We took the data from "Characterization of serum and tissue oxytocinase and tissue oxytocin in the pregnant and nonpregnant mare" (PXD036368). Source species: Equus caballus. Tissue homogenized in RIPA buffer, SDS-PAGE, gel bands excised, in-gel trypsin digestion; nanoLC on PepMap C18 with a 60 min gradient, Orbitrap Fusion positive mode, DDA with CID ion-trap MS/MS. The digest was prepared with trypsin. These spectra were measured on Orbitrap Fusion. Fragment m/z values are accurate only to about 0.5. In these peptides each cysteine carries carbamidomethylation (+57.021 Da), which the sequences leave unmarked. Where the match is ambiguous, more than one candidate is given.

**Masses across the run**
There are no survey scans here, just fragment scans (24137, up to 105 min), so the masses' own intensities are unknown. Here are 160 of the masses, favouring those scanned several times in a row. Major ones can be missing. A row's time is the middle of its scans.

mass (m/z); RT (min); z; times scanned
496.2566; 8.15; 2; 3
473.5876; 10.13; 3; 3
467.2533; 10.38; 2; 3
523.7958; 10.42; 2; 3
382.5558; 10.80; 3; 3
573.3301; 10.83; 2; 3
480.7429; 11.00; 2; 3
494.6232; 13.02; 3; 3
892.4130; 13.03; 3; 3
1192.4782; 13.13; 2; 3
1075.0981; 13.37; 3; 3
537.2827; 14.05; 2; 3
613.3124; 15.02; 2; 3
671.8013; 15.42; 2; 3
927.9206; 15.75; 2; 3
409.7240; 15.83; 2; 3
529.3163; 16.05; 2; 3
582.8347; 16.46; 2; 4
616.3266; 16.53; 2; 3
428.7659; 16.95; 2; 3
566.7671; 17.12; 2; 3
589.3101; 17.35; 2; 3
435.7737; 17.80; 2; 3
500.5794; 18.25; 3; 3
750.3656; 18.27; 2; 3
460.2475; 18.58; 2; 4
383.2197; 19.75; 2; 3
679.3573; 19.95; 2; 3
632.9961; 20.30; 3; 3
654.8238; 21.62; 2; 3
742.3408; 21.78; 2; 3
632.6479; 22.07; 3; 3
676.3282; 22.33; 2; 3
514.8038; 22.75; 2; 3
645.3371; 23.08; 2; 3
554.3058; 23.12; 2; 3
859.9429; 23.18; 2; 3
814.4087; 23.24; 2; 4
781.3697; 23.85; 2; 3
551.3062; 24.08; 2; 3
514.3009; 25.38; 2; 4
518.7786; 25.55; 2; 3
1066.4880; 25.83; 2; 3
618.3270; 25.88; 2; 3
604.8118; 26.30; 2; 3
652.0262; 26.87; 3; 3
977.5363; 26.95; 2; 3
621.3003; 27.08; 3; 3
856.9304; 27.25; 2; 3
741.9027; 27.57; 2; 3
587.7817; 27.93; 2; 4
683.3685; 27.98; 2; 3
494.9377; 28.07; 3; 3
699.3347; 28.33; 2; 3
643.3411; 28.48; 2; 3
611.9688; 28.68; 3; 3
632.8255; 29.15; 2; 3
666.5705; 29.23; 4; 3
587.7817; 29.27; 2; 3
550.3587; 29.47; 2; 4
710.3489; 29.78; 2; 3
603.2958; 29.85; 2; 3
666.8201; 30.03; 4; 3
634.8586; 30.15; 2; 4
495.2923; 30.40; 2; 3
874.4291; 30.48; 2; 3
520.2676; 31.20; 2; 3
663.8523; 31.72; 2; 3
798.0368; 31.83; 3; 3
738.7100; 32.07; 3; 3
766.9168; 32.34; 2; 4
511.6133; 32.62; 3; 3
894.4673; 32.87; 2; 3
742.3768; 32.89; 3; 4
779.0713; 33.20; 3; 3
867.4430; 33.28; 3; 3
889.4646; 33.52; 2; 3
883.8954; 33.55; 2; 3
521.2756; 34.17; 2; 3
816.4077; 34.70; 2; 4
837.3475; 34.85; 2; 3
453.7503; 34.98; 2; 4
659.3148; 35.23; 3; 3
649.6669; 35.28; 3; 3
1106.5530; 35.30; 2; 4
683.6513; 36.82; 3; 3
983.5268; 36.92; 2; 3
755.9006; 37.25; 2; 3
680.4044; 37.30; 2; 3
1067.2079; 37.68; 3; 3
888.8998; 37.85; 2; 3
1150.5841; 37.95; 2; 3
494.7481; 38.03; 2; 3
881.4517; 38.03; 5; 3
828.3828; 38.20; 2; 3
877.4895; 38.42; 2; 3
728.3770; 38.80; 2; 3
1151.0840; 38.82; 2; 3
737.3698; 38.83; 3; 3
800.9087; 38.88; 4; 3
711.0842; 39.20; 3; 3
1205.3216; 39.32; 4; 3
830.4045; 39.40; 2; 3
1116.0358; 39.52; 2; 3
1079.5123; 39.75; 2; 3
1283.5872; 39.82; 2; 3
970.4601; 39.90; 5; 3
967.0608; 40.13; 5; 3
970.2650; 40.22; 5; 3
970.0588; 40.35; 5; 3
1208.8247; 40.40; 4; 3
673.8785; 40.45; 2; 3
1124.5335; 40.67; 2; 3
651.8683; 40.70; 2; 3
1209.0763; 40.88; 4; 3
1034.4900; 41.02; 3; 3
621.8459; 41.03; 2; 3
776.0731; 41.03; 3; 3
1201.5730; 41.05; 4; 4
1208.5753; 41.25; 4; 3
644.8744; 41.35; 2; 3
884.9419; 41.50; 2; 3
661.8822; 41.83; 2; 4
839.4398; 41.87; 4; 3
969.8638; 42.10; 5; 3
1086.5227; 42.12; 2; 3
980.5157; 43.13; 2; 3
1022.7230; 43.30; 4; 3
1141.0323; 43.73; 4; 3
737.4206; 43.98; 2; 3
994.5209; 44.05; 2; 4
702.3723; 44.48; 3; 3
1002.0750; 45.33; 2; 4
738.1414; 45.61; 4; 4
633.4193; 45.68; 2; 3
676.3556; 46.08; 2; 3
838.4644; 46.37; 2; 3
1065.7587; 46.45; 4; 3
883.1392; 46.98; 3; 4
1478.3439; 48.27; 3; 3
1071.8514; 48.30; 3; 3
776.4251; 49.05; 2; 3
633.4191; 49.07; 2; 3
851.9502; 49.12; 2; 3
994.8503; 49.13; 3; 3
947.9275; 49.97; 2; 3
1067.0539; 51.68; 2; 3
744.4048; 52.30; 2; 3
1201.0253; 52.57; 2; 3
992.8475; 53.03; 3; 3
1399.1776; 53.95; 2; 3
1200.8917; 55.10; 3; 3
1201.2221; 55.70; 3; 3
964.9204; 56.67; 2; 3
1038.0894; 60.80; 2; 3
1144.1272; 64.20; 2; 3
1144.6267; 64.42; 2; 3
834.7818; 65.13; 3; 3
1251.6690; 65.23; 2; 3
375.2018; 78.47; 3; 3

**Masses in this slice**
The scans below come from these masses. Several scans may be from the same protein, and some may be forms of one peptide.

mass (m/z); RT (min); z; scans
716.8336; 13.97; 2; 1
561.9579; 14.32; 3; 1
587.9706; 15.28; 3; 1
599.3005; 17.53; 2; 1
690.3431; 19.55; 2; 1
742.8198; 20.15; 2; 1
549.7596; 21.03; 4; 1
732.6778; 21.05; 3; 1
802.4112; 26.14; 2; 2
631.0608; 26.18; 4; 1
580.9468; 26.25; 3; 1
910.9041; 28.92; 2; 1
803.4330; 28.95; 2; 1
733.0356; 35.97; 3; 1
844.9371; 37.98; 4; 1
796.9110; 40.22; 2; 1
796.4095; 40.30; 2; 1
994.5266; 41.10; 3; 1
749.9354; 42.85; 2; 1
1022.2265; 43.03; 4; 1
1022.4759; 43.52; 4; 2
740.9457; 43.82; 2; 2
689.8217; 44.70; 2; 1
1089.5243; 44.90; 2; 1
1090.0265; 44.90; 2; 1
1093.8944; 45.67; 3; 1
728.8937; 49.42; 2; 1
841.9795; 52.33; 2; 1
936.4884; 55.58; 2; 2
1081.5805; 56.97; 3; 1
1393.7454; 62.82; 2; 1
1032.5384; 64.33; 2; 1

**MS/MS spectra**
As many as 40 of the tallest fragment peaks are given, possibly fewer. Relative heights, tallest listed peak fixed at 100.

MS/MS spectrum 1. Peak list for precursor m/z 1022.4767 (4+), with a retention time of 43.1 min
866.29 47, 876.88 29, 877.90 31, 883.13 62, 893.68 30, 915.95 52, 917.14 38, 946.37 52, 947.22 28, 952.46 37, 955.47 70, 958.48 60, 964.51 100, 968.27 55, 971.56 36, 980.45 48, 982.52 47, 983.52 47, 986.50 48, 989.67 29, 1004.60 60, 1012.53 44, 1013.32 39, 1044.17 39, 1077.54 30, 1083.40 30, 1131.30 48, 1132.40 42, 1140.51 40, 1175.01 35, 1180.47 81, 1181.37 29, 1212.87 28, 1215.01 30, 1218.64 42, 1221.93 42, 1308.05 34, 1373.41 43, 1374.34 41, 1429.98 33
Peak identities: 964.51 y19++, 955.47 y8, 1012.53 y9, 1373.41 b24++, 1221.93 b21++, 1140.51 y11, 1429.98 b25++, 1083.40 y10, 893.68 b15++, 876.88 b23-H2O+++, 1212.87 b21-H2O++ or b33-H2O+++
Candidate peptides:
- VTAYLCGHDHNLQYLQDENGIGFVLSGAGNFM(ox)DPSTK as its M+2 isotope	75%
- VTAYLCGHDHNLQYLQDENGIGFVLSGAGNFMDP(ox)STK as its M+2 isotope	10%
- none of these	15%
Same sequence; the site is what is uncertain.
From: Tartrate-resistant acid phosphatase type 5 (ACP5, F6WFF6)

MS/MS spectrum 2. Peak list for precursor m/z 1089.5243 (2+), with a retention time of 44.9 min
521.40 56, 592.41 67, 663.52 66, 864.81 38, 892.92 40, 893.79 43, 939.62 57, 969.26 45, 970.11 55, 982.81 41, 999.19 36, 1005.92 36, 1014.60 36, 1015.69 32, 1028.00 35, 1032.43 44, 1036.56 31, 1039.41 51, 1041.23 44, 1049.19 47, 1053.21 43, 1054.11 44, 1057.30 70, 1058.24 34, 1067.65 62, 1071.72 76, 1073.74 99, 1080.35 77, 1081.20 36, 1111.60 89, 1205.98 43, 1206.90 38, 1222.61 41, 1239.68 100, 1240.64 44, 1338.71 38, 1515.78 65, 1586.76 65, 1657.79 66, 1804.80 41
Peak identities: 1239.68 y11, 1111.60 y10, 1080.35 precursor-H2O++, 592.41 y5, 663.52 y6, 1657.79 b15, 1586.76 b14, 1515.78 b13, 1067.65 b9, 939.62 b8, 521.40 y4, 1240.64 y11 isotope, 1804.80 b16, 982.81 y17++, 1338.71 y12
Candidate peptides:
- ITAFEDYVQSM(ox)DVAAFNKI	90%
From: Eukaryotic translation elongation factor 1 beta 2 (EEF1B2, F6X756)

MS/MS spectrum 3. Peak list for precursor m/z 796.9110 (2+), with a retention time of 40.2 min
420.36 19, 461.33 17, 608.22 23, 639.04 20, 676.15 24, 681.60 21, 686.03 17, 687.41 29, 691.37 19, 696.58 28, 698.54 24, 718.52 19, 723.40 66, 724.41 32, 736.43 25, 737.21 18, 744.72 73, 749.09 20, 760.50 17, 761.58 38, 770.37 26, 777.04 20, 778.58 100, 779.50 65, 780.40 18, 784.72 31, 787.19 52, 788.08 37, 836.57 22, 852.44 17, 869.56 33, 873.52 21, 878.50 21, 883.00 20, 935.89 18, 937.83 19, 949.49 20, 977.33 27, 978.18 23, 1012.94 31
Peak identities: 723.40 y5, 787.19 precursor-H2O++, 869.56 b8, 724.41 y5 isotope, 696.58 y11++, 608.22 y4, 836.57 y6, 949.49 y7, 461.33 y3, 852.44 b8-NH3
Candidate peptides:
- AEVTNQLIDFQWK as its M+1 isotope	99%
From: COMM domain-containing protein 6 (A0A9L0SHJ2)

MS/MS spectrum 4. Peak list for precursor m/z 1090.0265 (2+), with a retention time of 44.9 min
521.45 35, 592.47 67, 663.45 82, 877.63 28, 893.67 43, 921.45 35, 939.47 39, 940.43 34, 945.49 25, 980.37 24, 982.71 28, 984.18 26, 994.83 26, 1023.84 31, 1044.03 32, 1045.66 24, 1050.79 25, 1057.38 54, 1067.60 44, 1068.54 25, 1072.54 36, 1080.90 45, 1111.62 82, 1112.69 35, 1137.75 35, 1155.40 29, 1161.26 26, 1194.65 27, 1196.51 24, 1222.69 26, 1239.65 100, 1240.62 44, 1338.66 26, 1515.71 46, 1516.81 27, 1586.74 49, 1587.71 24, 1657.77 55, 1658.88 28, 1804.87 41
Peak identities: 1239.65 y11, 1111.62 y10, 663.45 y6, 592.47 y5, 1657.77 b15, 1586.74 b14, 1515.71 b13, 1080.90 precursor-H2O++, 1067.60 b9, 1240.62 y11 isotope, 1804.87 b16, 939.47 b8, 521.45 y4, 921.45 b8-H2O, 1112.69 y10 isotope, 877.63 y8, 1658.88 b15 isotope, 982.71 y17++, 1516.81 b13 isotope, 1222.69 y11-NH3, 1338.66 y12, 1068.54 b9 isotope, 1587.71 b14 isotope
Candidate peptides:
- ITAFEDYVQSM(ox)DVAAFNKI as its M+1 isotope	99%
From: Eukaryotic translation elongation factor 1 beta 2 (EEF1B2, F6X756)

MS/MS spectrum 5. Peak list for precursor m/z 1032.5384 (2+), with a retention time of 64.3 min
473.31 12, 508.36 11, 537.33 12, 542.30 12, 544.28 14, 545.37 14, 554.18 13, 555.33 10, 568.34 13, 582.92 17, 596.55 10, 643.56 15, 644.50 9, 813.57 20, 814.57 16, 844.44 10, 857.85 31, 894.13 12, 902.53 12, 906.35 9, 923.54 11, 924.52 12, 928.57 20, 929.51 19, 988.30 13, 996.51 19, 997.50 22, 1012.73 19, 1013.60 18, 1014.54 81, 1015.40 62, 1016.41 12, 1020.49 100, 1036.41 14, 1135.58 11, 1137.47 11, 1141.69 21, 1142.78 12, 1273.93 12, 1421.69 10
Peak identities: nothing assigned
Candidate peptides: unknown

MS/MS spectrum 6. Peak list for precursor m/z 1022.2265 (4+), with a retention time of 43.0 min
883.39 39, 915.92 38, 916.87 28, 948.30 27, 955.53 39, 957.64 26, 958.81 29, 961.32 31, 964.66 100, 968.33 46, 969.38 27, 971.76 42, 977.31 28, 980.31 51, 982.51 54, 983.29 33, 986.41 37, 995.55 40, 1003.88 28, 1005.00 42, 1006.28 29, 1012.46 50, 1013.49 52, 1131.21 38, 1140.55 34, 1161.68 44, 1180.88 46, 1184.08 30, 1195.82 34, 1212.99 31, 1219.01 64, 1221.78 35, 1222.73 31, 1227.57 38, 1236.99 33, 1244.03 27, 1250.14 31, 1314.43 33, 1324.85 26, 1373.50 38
Peak identities: 964.66 y19++, 1012.46 y9, 955.53 y8, 1227.57 y12, 1373.50 b24++, 1221.78 b21++, 1140.55 y11, 1250.14 b22++, 957.64 b16++
Candidate peptides:
- VTAYLCGHDHNLQYLQDENGIGFVLSGAGNFM(ox)DPSTK as its M+1 isotope	75%
- VTAYLCGHDHNLQYLQDENGIGFVLSGAGNFMDP(ox)STK as its M+1 isotope	10%
- none of these	15%
Same sequence; the site is what is uncertain.
From: Tartrate-resistant acid phosphatase type 5 (ACP5, F6WFF6)

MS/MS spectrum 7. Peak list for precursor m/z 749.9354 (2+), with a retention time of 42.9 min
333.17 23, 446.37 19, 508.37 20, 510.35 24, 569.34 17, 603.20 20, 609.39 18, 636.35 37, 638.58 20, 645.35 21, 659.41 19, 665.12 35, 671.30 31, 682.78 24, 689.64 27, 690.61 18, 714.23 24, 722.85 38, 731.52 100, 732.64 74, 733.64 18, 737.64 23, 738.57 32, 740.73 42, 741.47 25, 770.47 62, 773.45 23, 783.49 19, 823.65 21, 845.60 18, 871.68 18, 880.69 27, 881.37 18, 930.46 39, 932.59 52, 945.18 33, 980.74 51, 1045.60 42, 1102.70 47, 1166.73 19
Peak identities: 740.73 precursor-H2O++, 665.12 y11++, 510.35 y4, 823.65 y7, 659.41 b6-NH3, 609.39 y5
Candidate peptides:
- GITEFQTLVHLLK	90%
From: Solute carrier family 36 member 2 (SLC36A2, F6RY40)

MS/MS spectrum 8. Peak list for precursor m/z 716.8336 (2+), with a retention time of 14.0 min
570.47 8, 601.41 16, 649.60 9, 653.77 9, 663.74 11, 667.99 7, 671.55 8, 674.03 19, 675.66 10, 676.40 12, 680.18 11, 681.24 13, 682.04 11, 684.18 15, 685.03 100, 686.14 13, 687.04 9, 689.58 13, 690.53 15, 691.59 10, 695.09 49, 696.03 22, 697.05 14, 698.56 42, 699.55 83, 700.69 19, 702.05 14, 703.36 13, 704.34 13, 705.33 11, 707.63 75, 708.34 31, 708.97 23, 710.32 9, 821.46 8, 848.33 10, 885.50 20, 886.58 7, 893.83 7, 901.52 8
Peak identities: 707.63 precursor-H2O++, 885.50 y7, 601.41 y10++, 886.58 y7 isotope
Candidate peptides:
- CATSKPM(ox)FFAEK	60%
- none of these	40%
From: Annexin A1 (ANXA1, Q8HZM6), if the peptide is right

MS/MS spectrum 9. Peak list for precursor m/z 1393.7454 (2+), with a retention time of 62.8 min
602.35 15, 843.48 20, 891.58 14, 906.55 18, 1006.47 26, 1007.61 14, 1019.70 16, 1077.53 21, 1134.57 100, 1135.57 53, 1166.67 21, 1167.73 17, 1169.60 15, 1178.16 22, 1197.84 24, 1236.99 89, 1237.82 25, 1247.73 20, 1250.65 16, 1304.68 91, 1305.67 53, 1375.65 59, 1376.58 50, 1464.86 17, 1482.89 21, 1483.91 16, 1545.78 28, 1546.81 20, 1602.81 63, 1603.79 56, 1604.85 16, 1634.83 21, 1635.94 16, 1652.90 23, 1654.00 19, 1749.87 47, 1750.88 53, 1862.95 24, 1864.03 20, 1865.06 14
Peak identities: 1134.57 y10, 1304.68 y12, 1236.99 y25++, 1602.81 y16, 1375.65 y13, 1603.79 y16 isotope, 1135.57 y10 isotope, 1305.67 y12 isotope, 1750.88 y17 isotope, 1376.58 y13 isotope, 1749.87 y17, 1545.78 y15, 1006.47 y8, 1862.95 y18, 1652.90 b19, 1634.83 b19-H2O, 1077.53 y9, 1166.67 b13-H2O, 1482.89 b17, 1546.81 y15 isotope, 1864.03 y18 isotope, 843.48 y7, 1247.73 y11, 1654.00 b19 isotope, 906.55 b11-H2O, 1464.86 b17-H2O, 1167.73 b13-H2O isotope, 1019.70 b12-H2O, 1635.94 b19-H2O isotope, 1483.91 b17 isotope, 602.35 y5, 1007.61 y8 isotope
Candidate peptides:
- AGSVPSLAAGLLFGGLAGLGAYQLSQDPR	90%
From: Transmembrane protein 14C (LOC100630350, A0A9L0SDW9)

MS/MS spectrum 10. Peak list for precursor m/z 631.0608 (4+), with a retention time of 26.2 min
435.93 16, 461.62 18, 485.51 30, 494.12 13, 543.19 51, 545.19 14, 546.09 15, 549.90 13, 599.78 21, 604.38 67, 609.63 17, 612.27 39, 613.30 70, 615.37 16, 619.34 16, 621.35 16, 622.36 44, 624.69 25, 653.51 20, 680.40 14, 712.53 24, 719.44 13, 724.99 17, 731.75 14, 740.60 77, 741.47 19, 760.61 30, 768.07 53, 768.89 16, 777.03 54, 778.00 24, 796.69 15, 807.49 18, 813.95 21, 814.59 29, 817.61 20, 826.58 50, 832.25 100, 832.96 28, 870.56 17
Peak identities: 777.03 y13++, 826.58 y14++, 485.51 b8++, 712.53 y12++, 870.56 b7, 435.93 b7++, 546.09 y4, 549.90 b9++
Candidate peptides:
- KLQIQCVVEDDKVGTDM(ox)LEER	90%
From: Eukaryotic translation elongation factor 1 beta 2 (EEF1B2, F6X756)

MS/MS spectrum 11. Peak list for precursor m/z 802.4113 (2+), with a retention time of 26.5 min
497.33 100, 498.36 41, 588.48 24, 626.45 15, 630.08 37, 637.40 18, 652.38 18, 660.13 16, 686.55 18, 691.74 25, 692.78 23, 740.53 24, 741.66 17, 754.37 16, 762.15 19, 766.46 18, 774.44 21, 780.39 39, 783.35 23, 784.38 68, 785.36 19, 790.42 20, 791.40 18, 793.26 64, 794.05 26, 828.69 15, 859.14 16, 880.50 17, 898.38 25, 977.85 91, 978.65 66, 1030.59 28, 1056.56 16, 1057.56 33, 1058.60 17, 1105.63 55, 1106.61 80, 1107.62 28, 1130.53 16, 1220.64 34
Peak identities: nothing assigned
Candidate peptides: none found

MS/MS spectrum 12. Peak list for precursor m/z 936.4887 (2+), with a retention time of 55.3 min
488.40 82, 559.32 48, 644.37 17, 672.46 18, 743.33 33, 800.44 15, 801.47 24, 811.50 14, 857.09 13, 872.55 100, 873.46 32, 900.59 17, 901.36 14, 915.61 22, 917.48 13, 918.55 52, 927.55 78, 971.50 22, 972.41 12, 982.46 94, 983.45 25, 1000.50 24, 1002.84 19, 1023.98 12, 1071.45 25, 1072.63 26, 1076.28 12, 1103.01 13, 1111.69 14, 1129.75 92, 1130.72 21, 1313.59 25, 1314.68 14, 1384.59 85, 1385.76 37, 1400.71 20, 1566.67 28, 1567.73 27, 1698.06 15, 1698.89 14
Peak identities: 872.55 y8, 982.46 b11-H2O, 1129.75 y11, 1384.59 b15, 488.40 y4, 927.55 precursor-H2O++, 559.32 y5, 1385.76 b15 isotope, 743.33 b8, 873.46 y8 isotope, 1566.67 b17-H2O, 1567.73 b17-H2O isotope, 1072.63 y10, 1313.59 b14, 1071.45 b12, 983.45 b11-H2O isotope, 1000.50 b11, 801.47 y7, 971.50 y9, 1130.72 y11 isotope, 1400.71 y14, 672.46 y6, 644.37 b7, 800.44 b9, 1314.68 b14 isotope, 1111.69 y11-H2O, 972.41 y9 isotope
Candidate peptides:
- (ac)-ASAAEGDVGTVAELATVLR	99%
From: Lysophospholipid acyltransferase 5 (LPCAT3, A0A9L0R8S0)

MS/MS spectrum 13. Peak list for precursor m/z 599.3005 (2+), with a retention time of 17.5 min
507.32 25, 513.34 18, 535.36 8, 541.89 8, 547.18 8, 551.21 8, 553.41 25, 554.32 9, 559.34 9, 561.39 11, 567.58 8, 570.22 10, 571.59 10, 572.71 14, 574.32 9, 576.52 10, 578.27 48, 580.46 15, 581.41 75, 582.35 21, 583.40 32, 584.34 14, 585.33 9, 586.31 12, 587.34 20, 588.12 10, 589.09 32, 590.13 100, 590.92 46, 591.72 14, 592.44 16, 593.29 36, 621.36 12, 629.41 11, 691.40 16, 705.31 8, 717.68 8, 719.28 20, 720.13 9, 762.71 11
Peak identities: 590.13 precursor-H2O++, 578.27 y5, 507.32 y4 or b4, 691.40 y6 or b6
Candidate peptides:
- YLTEIAGQM(ox)R	90%
From: ATP-dependent 6-phosphofructokinase (PFKP, A0A3Q2H4G7)

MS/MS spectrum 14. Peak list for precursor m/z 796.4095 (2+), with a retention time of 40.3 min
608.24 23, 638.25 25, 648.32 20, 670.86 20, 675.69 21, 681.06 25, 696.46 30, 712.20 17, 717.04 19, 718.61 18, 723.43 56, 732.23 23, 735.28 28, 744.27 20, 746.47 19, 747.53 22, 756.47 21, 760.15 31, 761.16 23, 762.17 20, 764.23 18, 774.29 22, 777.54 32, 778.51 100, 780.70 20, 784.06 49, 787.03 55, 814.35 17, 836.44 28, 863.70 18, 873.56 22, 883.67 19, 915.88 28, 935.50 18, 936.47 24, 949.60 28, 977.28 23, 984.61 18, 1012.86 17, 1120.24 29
Peak identities: 723.43 y5, 787.03 precursor-H2O++, 696.46 y11++, 836.44 y6, 949.60 y7, 756.47 b7, 984.61 b9
Candidate peptides:
- AEVTNQLIDFQWK	99%
From: COMM domain-containing protein 6 (A0A9L0SHJ2)

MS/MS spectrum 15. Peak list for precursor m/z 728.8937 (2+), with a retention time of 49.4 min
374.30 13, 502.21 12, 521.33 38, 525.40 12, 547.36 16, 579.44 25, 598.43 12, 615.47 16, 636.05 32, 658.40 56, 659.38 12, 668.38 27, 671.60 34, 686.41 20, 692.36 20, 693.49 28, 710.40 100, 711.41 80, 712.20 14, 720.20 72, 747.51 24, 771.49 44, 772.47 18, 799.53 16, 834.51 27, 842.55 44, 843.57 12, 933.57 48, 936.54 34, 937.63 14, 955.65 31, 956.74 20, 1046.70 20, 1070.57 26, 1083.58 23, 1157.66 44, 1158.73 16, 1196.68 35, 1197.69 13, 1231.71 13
Peak identities: 720.20 precursor-H2O++, 658.40 y5, 771.49 y6, 842.55 y7, 1157.66 y10, 521.33 y4, 1196.68 b11, 671.60 y12++, 936.54 b9, 636.05 y11++, 955.65 y8, 668.38 b7-H2O, 1070.57 y9, 579.44 y10++, 1083.58 b10, 686.41 b7, 956.74 y8 isotope, 772.47 y6 isotope, 799.53 b8, 1158.73 y10 isotope, 615.47 b6, 937.63 b9 isotope, 374.30 y3, 1197.69 b11 isotope, 843.57 y7 isotope, 659.38 y5 isotope, 502.21 b5
Candidate peptides:
- DALSDLALHFLNK	99%
From: T-complex protein 1 subunit delta (CCT4, F6Z6Q7)

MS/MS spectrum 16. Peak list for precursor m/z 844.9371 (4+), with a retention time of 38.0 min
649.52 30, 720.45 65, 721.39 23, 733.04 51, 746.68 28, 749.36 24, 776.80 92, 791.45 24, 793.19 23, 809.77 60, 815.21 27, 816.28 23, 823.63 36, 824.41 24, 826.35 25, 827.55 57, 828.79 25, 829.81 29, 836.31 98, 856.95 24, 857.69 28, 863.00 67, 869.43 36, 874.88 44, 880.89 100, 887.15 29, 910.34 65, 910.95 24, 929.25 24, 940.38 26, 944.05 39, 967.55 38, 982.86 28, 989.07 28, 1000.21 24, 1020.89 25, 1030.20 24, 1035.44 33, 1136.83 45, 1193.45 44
Peak identities: 863.00 b23+++, 720.45 y7, 910.34 b25+++, 1136.83 b20++, 1193.45 b21++, 944.05 b26+++, 649.52 y6, 887.15 b16++, 829.81 b15++, 989.07 y27+++, 791.45 y8, 749.36 y21+++, 721.39 y7 isotope
Candidate peptides:
- GIEILTDM(ox)SRPVELSDRETLLNSAATSLNSK	90%
From: T-complex protein 1 subunit delta (CCT4, F6Z6Q7)

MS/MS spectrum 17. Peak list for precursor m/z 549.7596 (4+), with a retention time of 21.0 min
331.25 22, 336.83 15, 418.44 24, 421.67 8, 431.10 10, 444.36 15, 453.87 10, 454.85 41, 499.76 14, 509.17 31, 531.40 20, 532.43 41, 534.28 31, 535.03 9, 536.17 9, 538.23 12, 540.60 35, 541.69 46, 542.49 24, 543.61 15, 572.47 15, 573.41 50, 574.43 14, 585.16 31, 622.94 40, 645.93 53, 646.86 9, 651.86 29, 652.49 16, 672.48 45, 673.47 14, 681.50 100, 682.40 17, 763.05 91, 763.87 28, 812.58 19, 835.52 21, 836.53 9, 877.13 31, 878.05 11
Peak identities: 681.50 b13++, 763.05 b14++, 645.93 b12++, 573.41 y5, 672.48 y6, 454.85 b13+++, 622.94 b17+++, 585.16 b16+++, 509.17 b14+++, 877.13 b16++, 651.86 b18+++, 418.44 y7++, 331.25 y3, 835.52 y7, 812.58 b15++, 336.83 y6++, 444.36 y4, 572.47 b11++, 574.43 y5 isotope, 673.47 y6 isotope, 453.87 y8++, 431.10 b12+++, 836.53 y7 isotope, 535.03 b10-H2O++
Candidate peptides:
- FHHGTNTSM(ox)GGFAYVEISPK	90%
From: Tartrate-resistant acid phosphatase type 5 (ACP5, F6WFF6)

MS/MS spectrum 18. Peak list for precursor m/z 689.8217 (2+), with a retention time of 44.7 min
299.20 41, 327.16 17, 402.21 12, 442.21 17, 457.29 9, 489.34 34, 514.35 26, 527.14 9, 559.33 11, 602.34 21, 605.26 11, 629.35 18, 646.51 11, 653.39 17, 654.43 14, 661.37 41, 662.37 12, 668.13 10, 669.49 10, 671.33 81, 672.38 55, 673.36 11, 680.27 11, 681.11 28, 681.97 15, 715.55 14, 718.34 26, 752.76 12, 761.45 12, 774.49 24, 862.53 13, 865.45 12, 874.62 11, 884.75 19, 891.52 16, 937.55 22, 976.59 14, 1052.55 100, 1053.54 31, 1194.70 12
Peak identities: 1052.55 y8, 661.37 y5, 299.20 a2, 1053.54 y8 isotope, 681.11 precursor-H2O++, 514.35 y4, 718.34 b5, 774.49 y6, 937.55 y7, 442.21 b3, 327.16 b2, 865.45 b6, 662.37 y5 isotope, 605.26 b4, 457.29 y3
Candidate peptides:
- YYDYIFGFYK	99%
From: Beta-hexosaminidase (HEXB, F6VE62)

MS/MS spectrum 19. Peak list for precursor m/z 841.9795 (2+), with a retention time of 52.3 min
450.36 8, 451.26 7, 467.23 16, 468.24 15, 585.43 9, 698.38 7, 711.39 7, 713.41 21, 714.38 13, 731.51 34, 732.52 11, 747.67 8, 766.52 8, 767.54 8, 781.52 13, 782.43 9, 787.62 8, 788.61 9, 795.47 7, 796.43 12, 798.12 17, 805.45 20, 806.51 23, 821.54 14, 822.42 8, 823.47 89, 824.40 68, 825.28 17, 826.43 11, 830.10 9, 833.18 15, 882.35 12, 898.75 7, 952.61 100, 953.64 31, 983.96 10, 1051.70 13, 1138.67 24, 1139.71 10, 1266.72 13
Peak identities: 952.61 y8, 731.51 b7, 953.64 y8 isotope, 1138.67 y10, 713.41 b7-H2O, 833.18 precursor-H2O++, 821.54 y7-H2O, 1051.70 y9, 1266.72 y11, 732.52 b7 isotope, 1139.71 y10 isotope
Candidate peptides:
- GIFVQSVLPYFIATK	90%
From: Very-long-chain 3-oxoacyl-CoA reductase (HSD17B12, A0A9L0SMX9)

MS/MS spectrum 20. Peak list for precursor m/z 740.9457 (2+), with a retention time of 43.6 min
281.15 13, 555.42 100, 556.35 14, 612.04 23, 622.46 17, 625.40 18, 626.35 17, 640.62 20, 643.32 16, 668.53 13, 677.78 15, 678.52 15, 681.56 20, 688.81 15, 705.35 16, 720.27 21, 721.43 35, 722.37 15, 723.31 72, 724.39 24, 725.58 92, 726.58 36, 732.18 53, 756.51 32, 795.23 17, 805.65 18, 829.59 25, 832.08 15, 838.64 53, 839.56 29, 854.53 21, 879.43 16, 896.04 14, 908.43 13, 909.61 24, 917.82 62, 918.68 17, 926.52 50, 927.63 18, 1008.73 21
Peak identities: 555.42 y5, 725.58 y7, 838.64 y8, 732.18 precursor-H2O++, 926.52 b10, 726.58 y7 isotope, 756.51 b8, 839.56 y8 isotope, 909.61 b10-NH3, 1008.73 y10, 640.62 y13++, 927.63 b10 isotope, 625.40 b7-H2O, 643.32 b7, 556.35 y5 isotope, 668.53 y6
Candidate peptides:
- SNIGTGILGLPLAVR	90%
From: Solute carrier family 36 member 2 (SLC36A2, F6RY40)

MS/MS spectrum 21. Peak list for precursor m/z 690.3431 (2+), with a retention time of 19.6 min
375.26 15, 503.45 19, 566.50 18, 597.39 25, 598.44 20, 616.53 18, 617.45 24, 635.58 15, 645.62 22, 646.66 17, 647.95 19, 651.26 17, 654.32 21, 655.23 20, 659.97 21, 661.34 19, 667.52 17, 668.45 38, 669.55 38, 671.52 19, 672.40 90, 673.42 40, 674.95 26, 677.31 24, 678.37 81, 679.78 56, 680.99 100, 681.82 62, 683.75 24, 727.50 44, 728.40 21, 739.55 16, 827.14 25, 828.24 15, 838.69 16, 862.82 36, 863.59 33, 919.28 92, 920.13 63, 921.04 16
Peak identities: 680.99 precursor-H2O++, 503.45 y4, 566.50 y9++, 616.53 y5, 375.26 y3
Candidate peptides:
- FTQEEELQVTR	98%
From: Proline dehydrogenase (PRODH, H9H021)

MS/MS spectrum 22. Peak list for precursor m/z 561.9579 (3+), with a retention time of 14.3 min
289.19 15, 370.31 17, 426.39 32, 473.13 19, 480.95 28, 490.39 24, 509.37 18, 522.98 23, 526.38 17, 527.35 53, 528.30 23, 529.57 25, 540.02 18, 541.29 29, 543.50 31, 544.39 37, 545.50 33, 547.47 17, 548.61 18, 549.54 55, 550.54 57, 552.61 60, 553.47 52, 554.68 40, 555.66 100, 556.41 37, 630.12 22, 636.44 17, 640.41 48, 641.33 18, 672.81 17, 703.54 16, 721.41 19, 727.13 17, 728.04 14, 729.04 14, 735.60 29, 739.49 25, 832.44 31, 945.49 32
Peak identities: 527.35 y5, 640.41 y6, 556.41 precursor-H2O+++, 426.39 y4, 945.49 b8, 832.44 b7, 739.49 y7, 522.98 b9++, 528.30 y5 isotope, 630.12 b11++, 509.37 y5-H2O, 641.33 y6 isotope, 370.31 y7++, 727.13 b13++, 289.19 y3
Candidate peptides:
- RLEGCSEIVLTHGGR	99%
From: 3'-phosphoadenosine 5'-phosphosulfate synthase 2 (PAPSS2, A0A3Q2HJZ9)

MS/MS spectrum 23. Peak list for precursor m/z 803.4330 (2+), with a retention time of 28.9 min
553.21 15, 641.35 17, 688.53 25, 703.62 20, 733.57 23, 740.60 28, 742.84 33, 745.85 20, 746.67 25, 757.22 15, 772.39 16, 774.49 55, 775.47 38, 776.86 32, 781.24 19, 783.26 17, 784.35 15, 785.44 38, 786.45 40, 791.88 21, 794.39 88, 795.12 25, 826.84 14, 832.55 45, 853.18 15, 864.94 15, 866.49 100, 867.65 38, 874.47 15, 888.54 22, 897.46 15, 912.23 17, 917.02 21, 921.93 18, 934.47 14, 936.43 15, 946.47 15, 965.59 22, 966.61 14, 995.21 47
Peak identities: 866.49 y7, 794.39 precursor-H2O++, 867.65 y7 isotope, 740.60 b7, 965.59 y8, 703.62 y12++, 641.35 b6, 553.21 y4, 966.61 y8 isotope
Candidate peptides:
- EAVLDIVPTDIHQR	90%
From: Fructose-1,6-bisphosphatase 1 (FBP1, A0A3Q2H071)

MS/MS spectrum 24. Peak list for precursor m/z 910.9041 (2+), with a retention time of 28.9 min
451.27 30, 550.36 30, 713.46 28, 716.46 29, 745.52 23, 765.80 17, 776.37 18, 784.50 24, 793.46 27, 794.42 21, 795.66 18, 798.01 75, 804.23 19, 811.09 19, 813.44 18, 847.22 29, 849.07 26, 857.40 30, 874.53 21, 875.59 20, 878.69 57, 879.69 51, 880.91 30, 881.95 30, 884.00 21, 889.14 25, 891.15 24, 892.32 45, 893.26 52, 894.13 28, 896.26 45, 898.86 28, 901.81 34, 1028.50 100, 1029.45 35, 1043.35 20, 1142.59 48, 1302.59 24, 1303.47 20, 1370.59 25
Peak identities: 1028.50 y8, 798.01 y12++, 1142.59 y9, 1029.45 y8 isotope, 901.81 precursor-H2O++, 550.36 y4, 451.27 y3, 716.46 y11++, 713.46 y5, 793.46 b6, 1370.59 b11, 1302.59 y10, 784.50 y6, 1303.47 y10 isotope, 776.37 b6-NH3
Candidate peptides:
- LLYECNPM(ox)AYVM(ox)ER	99%
From: Fructose-1,6-bisphosphatase 1 (FBP1, A0A3Q2H071)

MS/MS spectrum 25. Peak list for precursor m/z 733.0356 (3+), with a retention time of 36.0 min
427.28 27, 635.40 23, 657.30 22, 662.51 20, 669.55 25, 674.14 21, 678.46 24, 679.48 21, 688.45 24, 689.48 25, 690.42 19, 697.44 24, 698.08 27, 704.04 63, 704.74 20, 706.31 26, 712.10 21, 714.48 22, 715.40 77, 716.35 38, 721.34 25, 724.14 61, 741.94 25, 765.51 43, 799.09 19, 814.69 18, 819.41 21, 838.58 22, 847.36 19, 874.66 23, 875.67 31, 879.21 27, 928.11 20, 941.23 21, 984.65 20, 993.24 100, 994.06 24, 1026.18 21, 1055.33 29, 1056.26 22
Peak identities: 993.24 y17++, 875.67 b15-H2O++, 879.21 y15++, 678.46 y6, 838.58 y7, 1026.18 b18++, 662.51 y17+++, 814.69 y14++
Candidate peptides:
- VLDLEM(ox)KGDVENCFTAIVK	90%
From: Annexin A1 (ANXA1, Q8HZM6)

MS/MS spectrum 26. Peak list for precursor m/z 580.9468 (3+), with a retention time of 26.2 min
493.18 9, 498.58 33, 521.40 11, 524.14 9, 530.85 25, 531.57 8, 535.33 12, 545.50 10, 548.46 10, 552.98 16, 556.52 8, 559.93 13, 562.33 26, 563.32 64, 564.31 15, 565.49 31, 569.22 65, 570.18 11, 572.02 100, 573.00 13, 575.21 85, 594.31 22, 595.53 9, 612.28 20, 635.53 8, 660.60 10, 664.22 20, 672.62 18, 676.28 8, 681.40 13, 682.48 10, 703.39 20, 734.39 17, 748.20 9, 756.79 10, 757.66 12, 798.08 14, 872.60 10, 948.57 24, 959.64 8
Peak identities: 575.21 precursor-H2O+++, 565.49 b11-H2O++, 530.85 b10++, 594.31 y5, 798.08 b15++, 681.40 y6, 660.60 b13++, 959.64 b9
Candidate peptides:
- DLAKDITSDTSGDFQK	90%
From: Annexin A1 (ANXA1, Q8HZM6)

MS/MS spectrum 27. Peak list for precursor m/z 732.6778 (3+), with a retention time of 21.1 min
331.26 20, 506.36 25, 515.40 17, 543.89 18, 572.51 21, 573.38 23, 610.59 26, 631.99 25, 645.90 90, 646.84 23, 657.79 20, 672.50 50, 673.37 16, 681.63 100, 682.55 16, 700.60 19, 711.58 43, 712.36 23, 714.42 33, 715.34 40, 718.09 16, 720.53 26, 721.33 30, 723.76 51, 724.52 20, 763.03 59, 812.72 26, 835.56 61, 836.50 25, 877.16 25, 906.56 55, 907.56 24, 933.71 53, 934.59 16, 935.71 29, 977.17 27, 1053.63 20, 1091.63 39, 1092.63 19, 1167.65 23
The same neutral mass as scan 17, at another charge and at about the same time. The peaks in common include that scan's b13++, b14++, b15++, b16++, y3, y5, y6 and y7.
Peak identities: 681.63 b13++, 645.90 b12++, 835.56 y7, 763.03 b14++, 906.56 y8, 933.71 b17++, 672.50 y6, 977.17 b18++, 812.72 b15++, 836.50 y7 isotope, 877.16 b16++, 907.56 y8 isotope, 1167.65 y11, 573.38 y5, 572.51 b11++, 1053.63 y9, 331.26 y3, 657.79 y12++, 543.89 b10++, 515.40 b9++, 673.37 y6 isotope
Candidate peptides:
- FHHGTNTSM(ox)GGFAYVEISPK	99%
From: Tartrate-resistant acid phosphatase type 5 (ACP5, F6WFF6)

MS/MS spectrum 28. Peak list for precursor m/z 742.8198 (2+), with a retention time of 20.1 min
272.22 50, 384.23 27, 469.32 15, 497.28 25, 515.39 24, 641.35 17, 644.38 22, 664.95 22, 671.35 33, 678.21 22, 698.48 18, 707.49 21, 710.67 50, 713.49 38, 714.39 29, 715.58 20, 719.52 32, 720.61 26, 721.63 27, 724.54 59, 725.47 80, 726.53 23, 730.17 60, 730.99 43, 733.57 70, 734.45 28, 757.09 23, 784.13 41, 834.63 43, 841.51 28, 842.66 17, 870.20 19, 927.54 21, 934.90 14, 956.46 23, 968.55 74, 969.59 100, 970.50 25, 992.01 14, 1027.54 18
Peak identities: 733.57 precursor-H2O++, 784.13 y6, 671.35 y5, 841.51 y7, 956.46 y8, 644.38 b7, 664.95 y12++, 1027.54 y9, 842.66 y7 isotope
Candidate peptides:
- VGADDADGIDM(ox)AYR	90%
From: Alanine--tRNA ligase (AARS1, F6XX28)

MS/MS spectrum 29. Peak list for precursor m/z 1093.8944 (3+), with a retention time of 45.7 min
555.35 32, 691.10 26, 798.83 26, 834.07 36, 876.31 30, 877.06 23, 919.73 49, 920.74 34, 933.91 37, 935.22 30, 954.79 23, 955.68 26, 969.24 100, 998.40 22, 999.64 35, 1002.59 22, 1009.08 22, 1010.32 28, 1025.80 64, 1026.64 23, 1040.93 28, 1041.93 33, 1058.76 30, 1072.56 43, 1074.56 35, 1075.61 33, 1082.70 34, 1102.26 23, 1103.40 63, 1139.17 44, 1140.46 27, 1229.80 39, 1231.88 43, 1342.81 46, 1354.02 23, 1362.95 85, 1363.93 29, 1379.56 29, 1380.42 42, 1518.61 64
Peak identities: 1518.61 b30++, 1342.81 y12, 1229.80 y11, 1082.70 b10, 555.35 y5, 1002.59 y9
Candidate peptides:
- QAPHLMGPHLGLESQAGGGVINLNAFDPTLPK	90%
From: Fumarylacetoacetate hydrolase domain containing 2A (FAHD2A, A0A5F5PJB5)

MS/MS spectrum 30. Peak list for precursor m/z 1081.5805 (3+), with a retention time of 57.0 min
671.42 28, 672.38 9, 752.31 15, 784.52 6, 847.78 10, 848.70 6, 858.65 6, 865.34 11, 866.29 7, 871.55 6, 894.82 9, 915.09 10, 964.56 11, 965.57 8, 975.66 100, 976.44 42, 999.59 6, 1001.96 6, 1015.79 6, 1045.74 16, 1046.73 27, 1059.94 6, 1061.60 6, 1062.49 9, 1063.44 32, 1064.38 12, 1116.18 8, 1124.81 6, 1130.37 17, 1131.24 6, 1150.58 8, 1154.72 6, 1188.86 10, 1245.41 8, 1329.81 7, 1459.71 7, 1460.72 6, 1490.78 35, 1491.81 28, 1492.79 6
Peak identities: nothing assigned
Candidate peptides: unassigned

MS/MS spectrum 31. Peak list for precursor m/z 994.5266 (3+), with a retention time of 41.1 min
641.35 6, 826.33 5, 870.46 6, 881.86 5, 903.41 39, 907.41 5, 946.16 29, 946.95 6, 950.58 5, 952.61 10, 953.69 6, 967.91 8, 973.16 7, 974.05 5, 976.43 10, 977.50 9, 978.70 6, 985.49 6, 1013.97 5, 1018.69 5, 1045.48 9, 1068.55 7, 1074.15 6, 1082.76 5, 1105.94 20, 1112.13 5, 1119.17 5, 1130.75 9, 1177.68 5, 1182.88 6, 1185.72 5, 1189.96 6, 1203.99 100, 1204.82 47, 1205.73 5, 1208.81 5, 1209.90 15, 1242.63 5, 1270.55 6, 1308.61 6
Peak identities: nothing assigned
Candidate peptides: no reliable match

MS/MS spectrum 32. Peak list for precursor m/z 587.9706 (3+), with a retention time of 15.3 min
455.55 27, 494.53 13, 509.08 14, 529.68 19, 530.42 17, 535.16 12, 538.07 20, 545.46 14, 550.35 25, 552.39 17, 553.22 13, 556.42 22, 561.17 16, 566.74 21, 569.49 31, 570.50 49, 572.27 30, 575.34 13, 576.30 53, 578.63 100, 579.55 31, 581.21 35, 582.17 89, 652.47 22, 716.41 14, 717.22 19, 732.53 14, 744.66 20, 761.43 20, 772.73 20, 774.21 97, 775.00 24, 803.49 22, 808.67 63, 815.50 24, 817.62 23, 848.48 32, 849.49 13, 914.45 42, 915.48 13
Peak identities: 774.21 y13++, 582.17 precursor-H2O+++, 808.67 b14++, 914.45 b8, 848.48 y7, 572.27 b5, 652.47 y11++, 761.43 y6, 716.41 y12++, 849.49 y7 isotope, 915.48 b8 isotope
Candidate peptides:
- SQDKLDQVSSEIREK	99%
From: Very-long-chain 3-oxoacyl-CoA reductase (HSD17B12, A0A9L0SMX9)

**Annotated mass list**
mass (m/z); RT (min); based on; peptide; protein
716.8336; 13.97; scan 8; CATSKPM(ox)FFAEK (uncertain); ANXA1, if the peptide is right
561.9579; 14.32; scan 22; RLEGCSEIVLTHGGR; PAPSS2
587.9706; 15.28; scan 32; SQDKLDQVSSEIREK; HSD17B12
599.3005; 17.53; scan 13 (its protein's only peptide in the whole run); YLTEIAGQM(ox)R; PFKP (rests on one peptide)
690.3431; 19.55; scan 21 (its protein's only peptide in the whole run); FTQEEELQVTR; PRODH (rests on one peptide)
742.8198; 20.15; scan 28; VGADDADGIDM(ox)AYR; AARS1
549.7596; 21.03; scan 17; FHHGTNTSM(ox)GGFAYVEISPK; ACP5
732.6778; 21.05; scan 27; FHHGTNTSM(ox)GGFAYVEISPK; ACP5
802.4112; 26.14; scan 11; no label; -
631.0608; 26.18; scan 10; KLQIQCVVEDDKVGTDM(ox)LEER; EEF1B2
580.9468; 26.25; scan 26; DLAKDITSDTSGDFQK; ANXA1
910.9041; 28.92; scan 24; LLYECNPM(ox)AYVM(ox)ER; FBP1
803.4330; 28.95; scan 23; EAVLDIVPTDIHQR; FBP1
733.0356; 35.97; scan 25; VLDLEM(ox)KGDVENCFTAIVK; ANXA1
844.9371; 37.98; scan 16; GIEILTDM(ox)SRPVELSDRETLLNSAATSLNSK; CCT4
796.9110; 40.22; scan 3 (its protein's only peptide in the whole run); AEVTNQLIDFQWK as its M+1 isotope; COMM domain-containing protein 6 (A0A9L0SHJ2) (rests on one peptide)
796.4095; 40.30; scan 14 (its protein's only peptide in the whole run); AEVTNQLIDFQWK; COMM domain-containing protein 6 (A0A9L0SHJ2) (rests on one peptide)
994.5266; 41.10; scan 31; no label; -
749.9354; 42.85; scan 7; GITEFQTLVHLLK; SLC36A2
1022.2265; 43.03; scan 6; VTAYLCGHDHNLQYLQDENGIGFVLSGAGNFM(ox)DPSTK as its M+1 isotope (site uncertain); ACP5
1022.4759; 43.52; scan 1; VTAYLCGHDHNLQYLQDENGIGFVLSGAGNFM(ox)DPSTK as its M+2 isotope (site uncertain); ACP5
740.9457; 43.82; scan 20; SNIGTGILGLPLAVR; SLC36A2
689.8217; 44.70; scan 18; YYDYIFGFYK; HEXB
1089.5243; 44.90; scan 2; ITAFEDYVQSM(ox)DVAAFNKI; EEF1B2
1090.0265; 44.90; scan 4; ITAFEDYVQSM(ox)DVAAFNKI as its M+1 isotope; EEF1B2
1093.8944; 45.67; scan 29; QAPHLMGPHLGLESQAGGGVINLNAFDPTLPK; FAHD2A
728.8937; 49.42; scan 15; DALSDLALHFLNK; CCT4
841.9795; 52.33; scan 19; GIFVQSVLPYFIATK; HSD17B12
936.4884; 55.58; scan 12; (ac)-ASAAEGDVGTVAELATVLR; LPCAT3
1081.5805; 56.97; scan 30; no label; -
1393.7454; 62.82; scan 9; AGSVPSLAAGLLFGGLAGLGAYQLSQDPR; Transmembrane protein 14C (A0A9L0SDW9)
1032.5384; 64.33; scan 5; no label; -

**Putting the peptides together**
- Scans 1, 6, 17 and 27: 2 peptides of Tartrate-resistant acid phosphatase type 5 (ACP5, F6WFF6). These scans cover residues 233-269 and 281-300 of its 335 residues.
- Scans 2, 4 and 10: 2 peptides of Eukaryotic translation elongation factor 1 beta 2 (EEF1B2, F6X756). These scans cover residues 223-262 of its 262 residues.
- Scans 7 and 20: 2 peptides of Solute carrier family 36 member 2 (SLC36A2, F6RY40). These scans cover residues 53-80 of its 483 residues.
- Scans 15 and 16: 2 peptides of T-complex protein 1 subunit delta (CCT4, F6Z6Q7). These scans cover residues 144-174 and 307-319 of its 539 residues.
- Scans 19 and 32: 2 peptides of Very-long-chain 3-oxoacyl-CoA reductase (HSD17B12, A0A9L0SMX9). These scans cover residues 59-73 and 200-214 of its 288 residues.
- Scans 23 and 24: 2 peptides of Fructose-1,6-bisphosphatase 1 (FBP1, A0A3Q2H071). These scans cover residues 323-336 and 346-359 of its 383 residues.
- Scans 25 and 26: 2 peptides of Annexin A1 (ANXA1, Q8HZM6). These scans cover residues 163-178 and 251-269 of its 346 residues. Scan 8 may belong here too.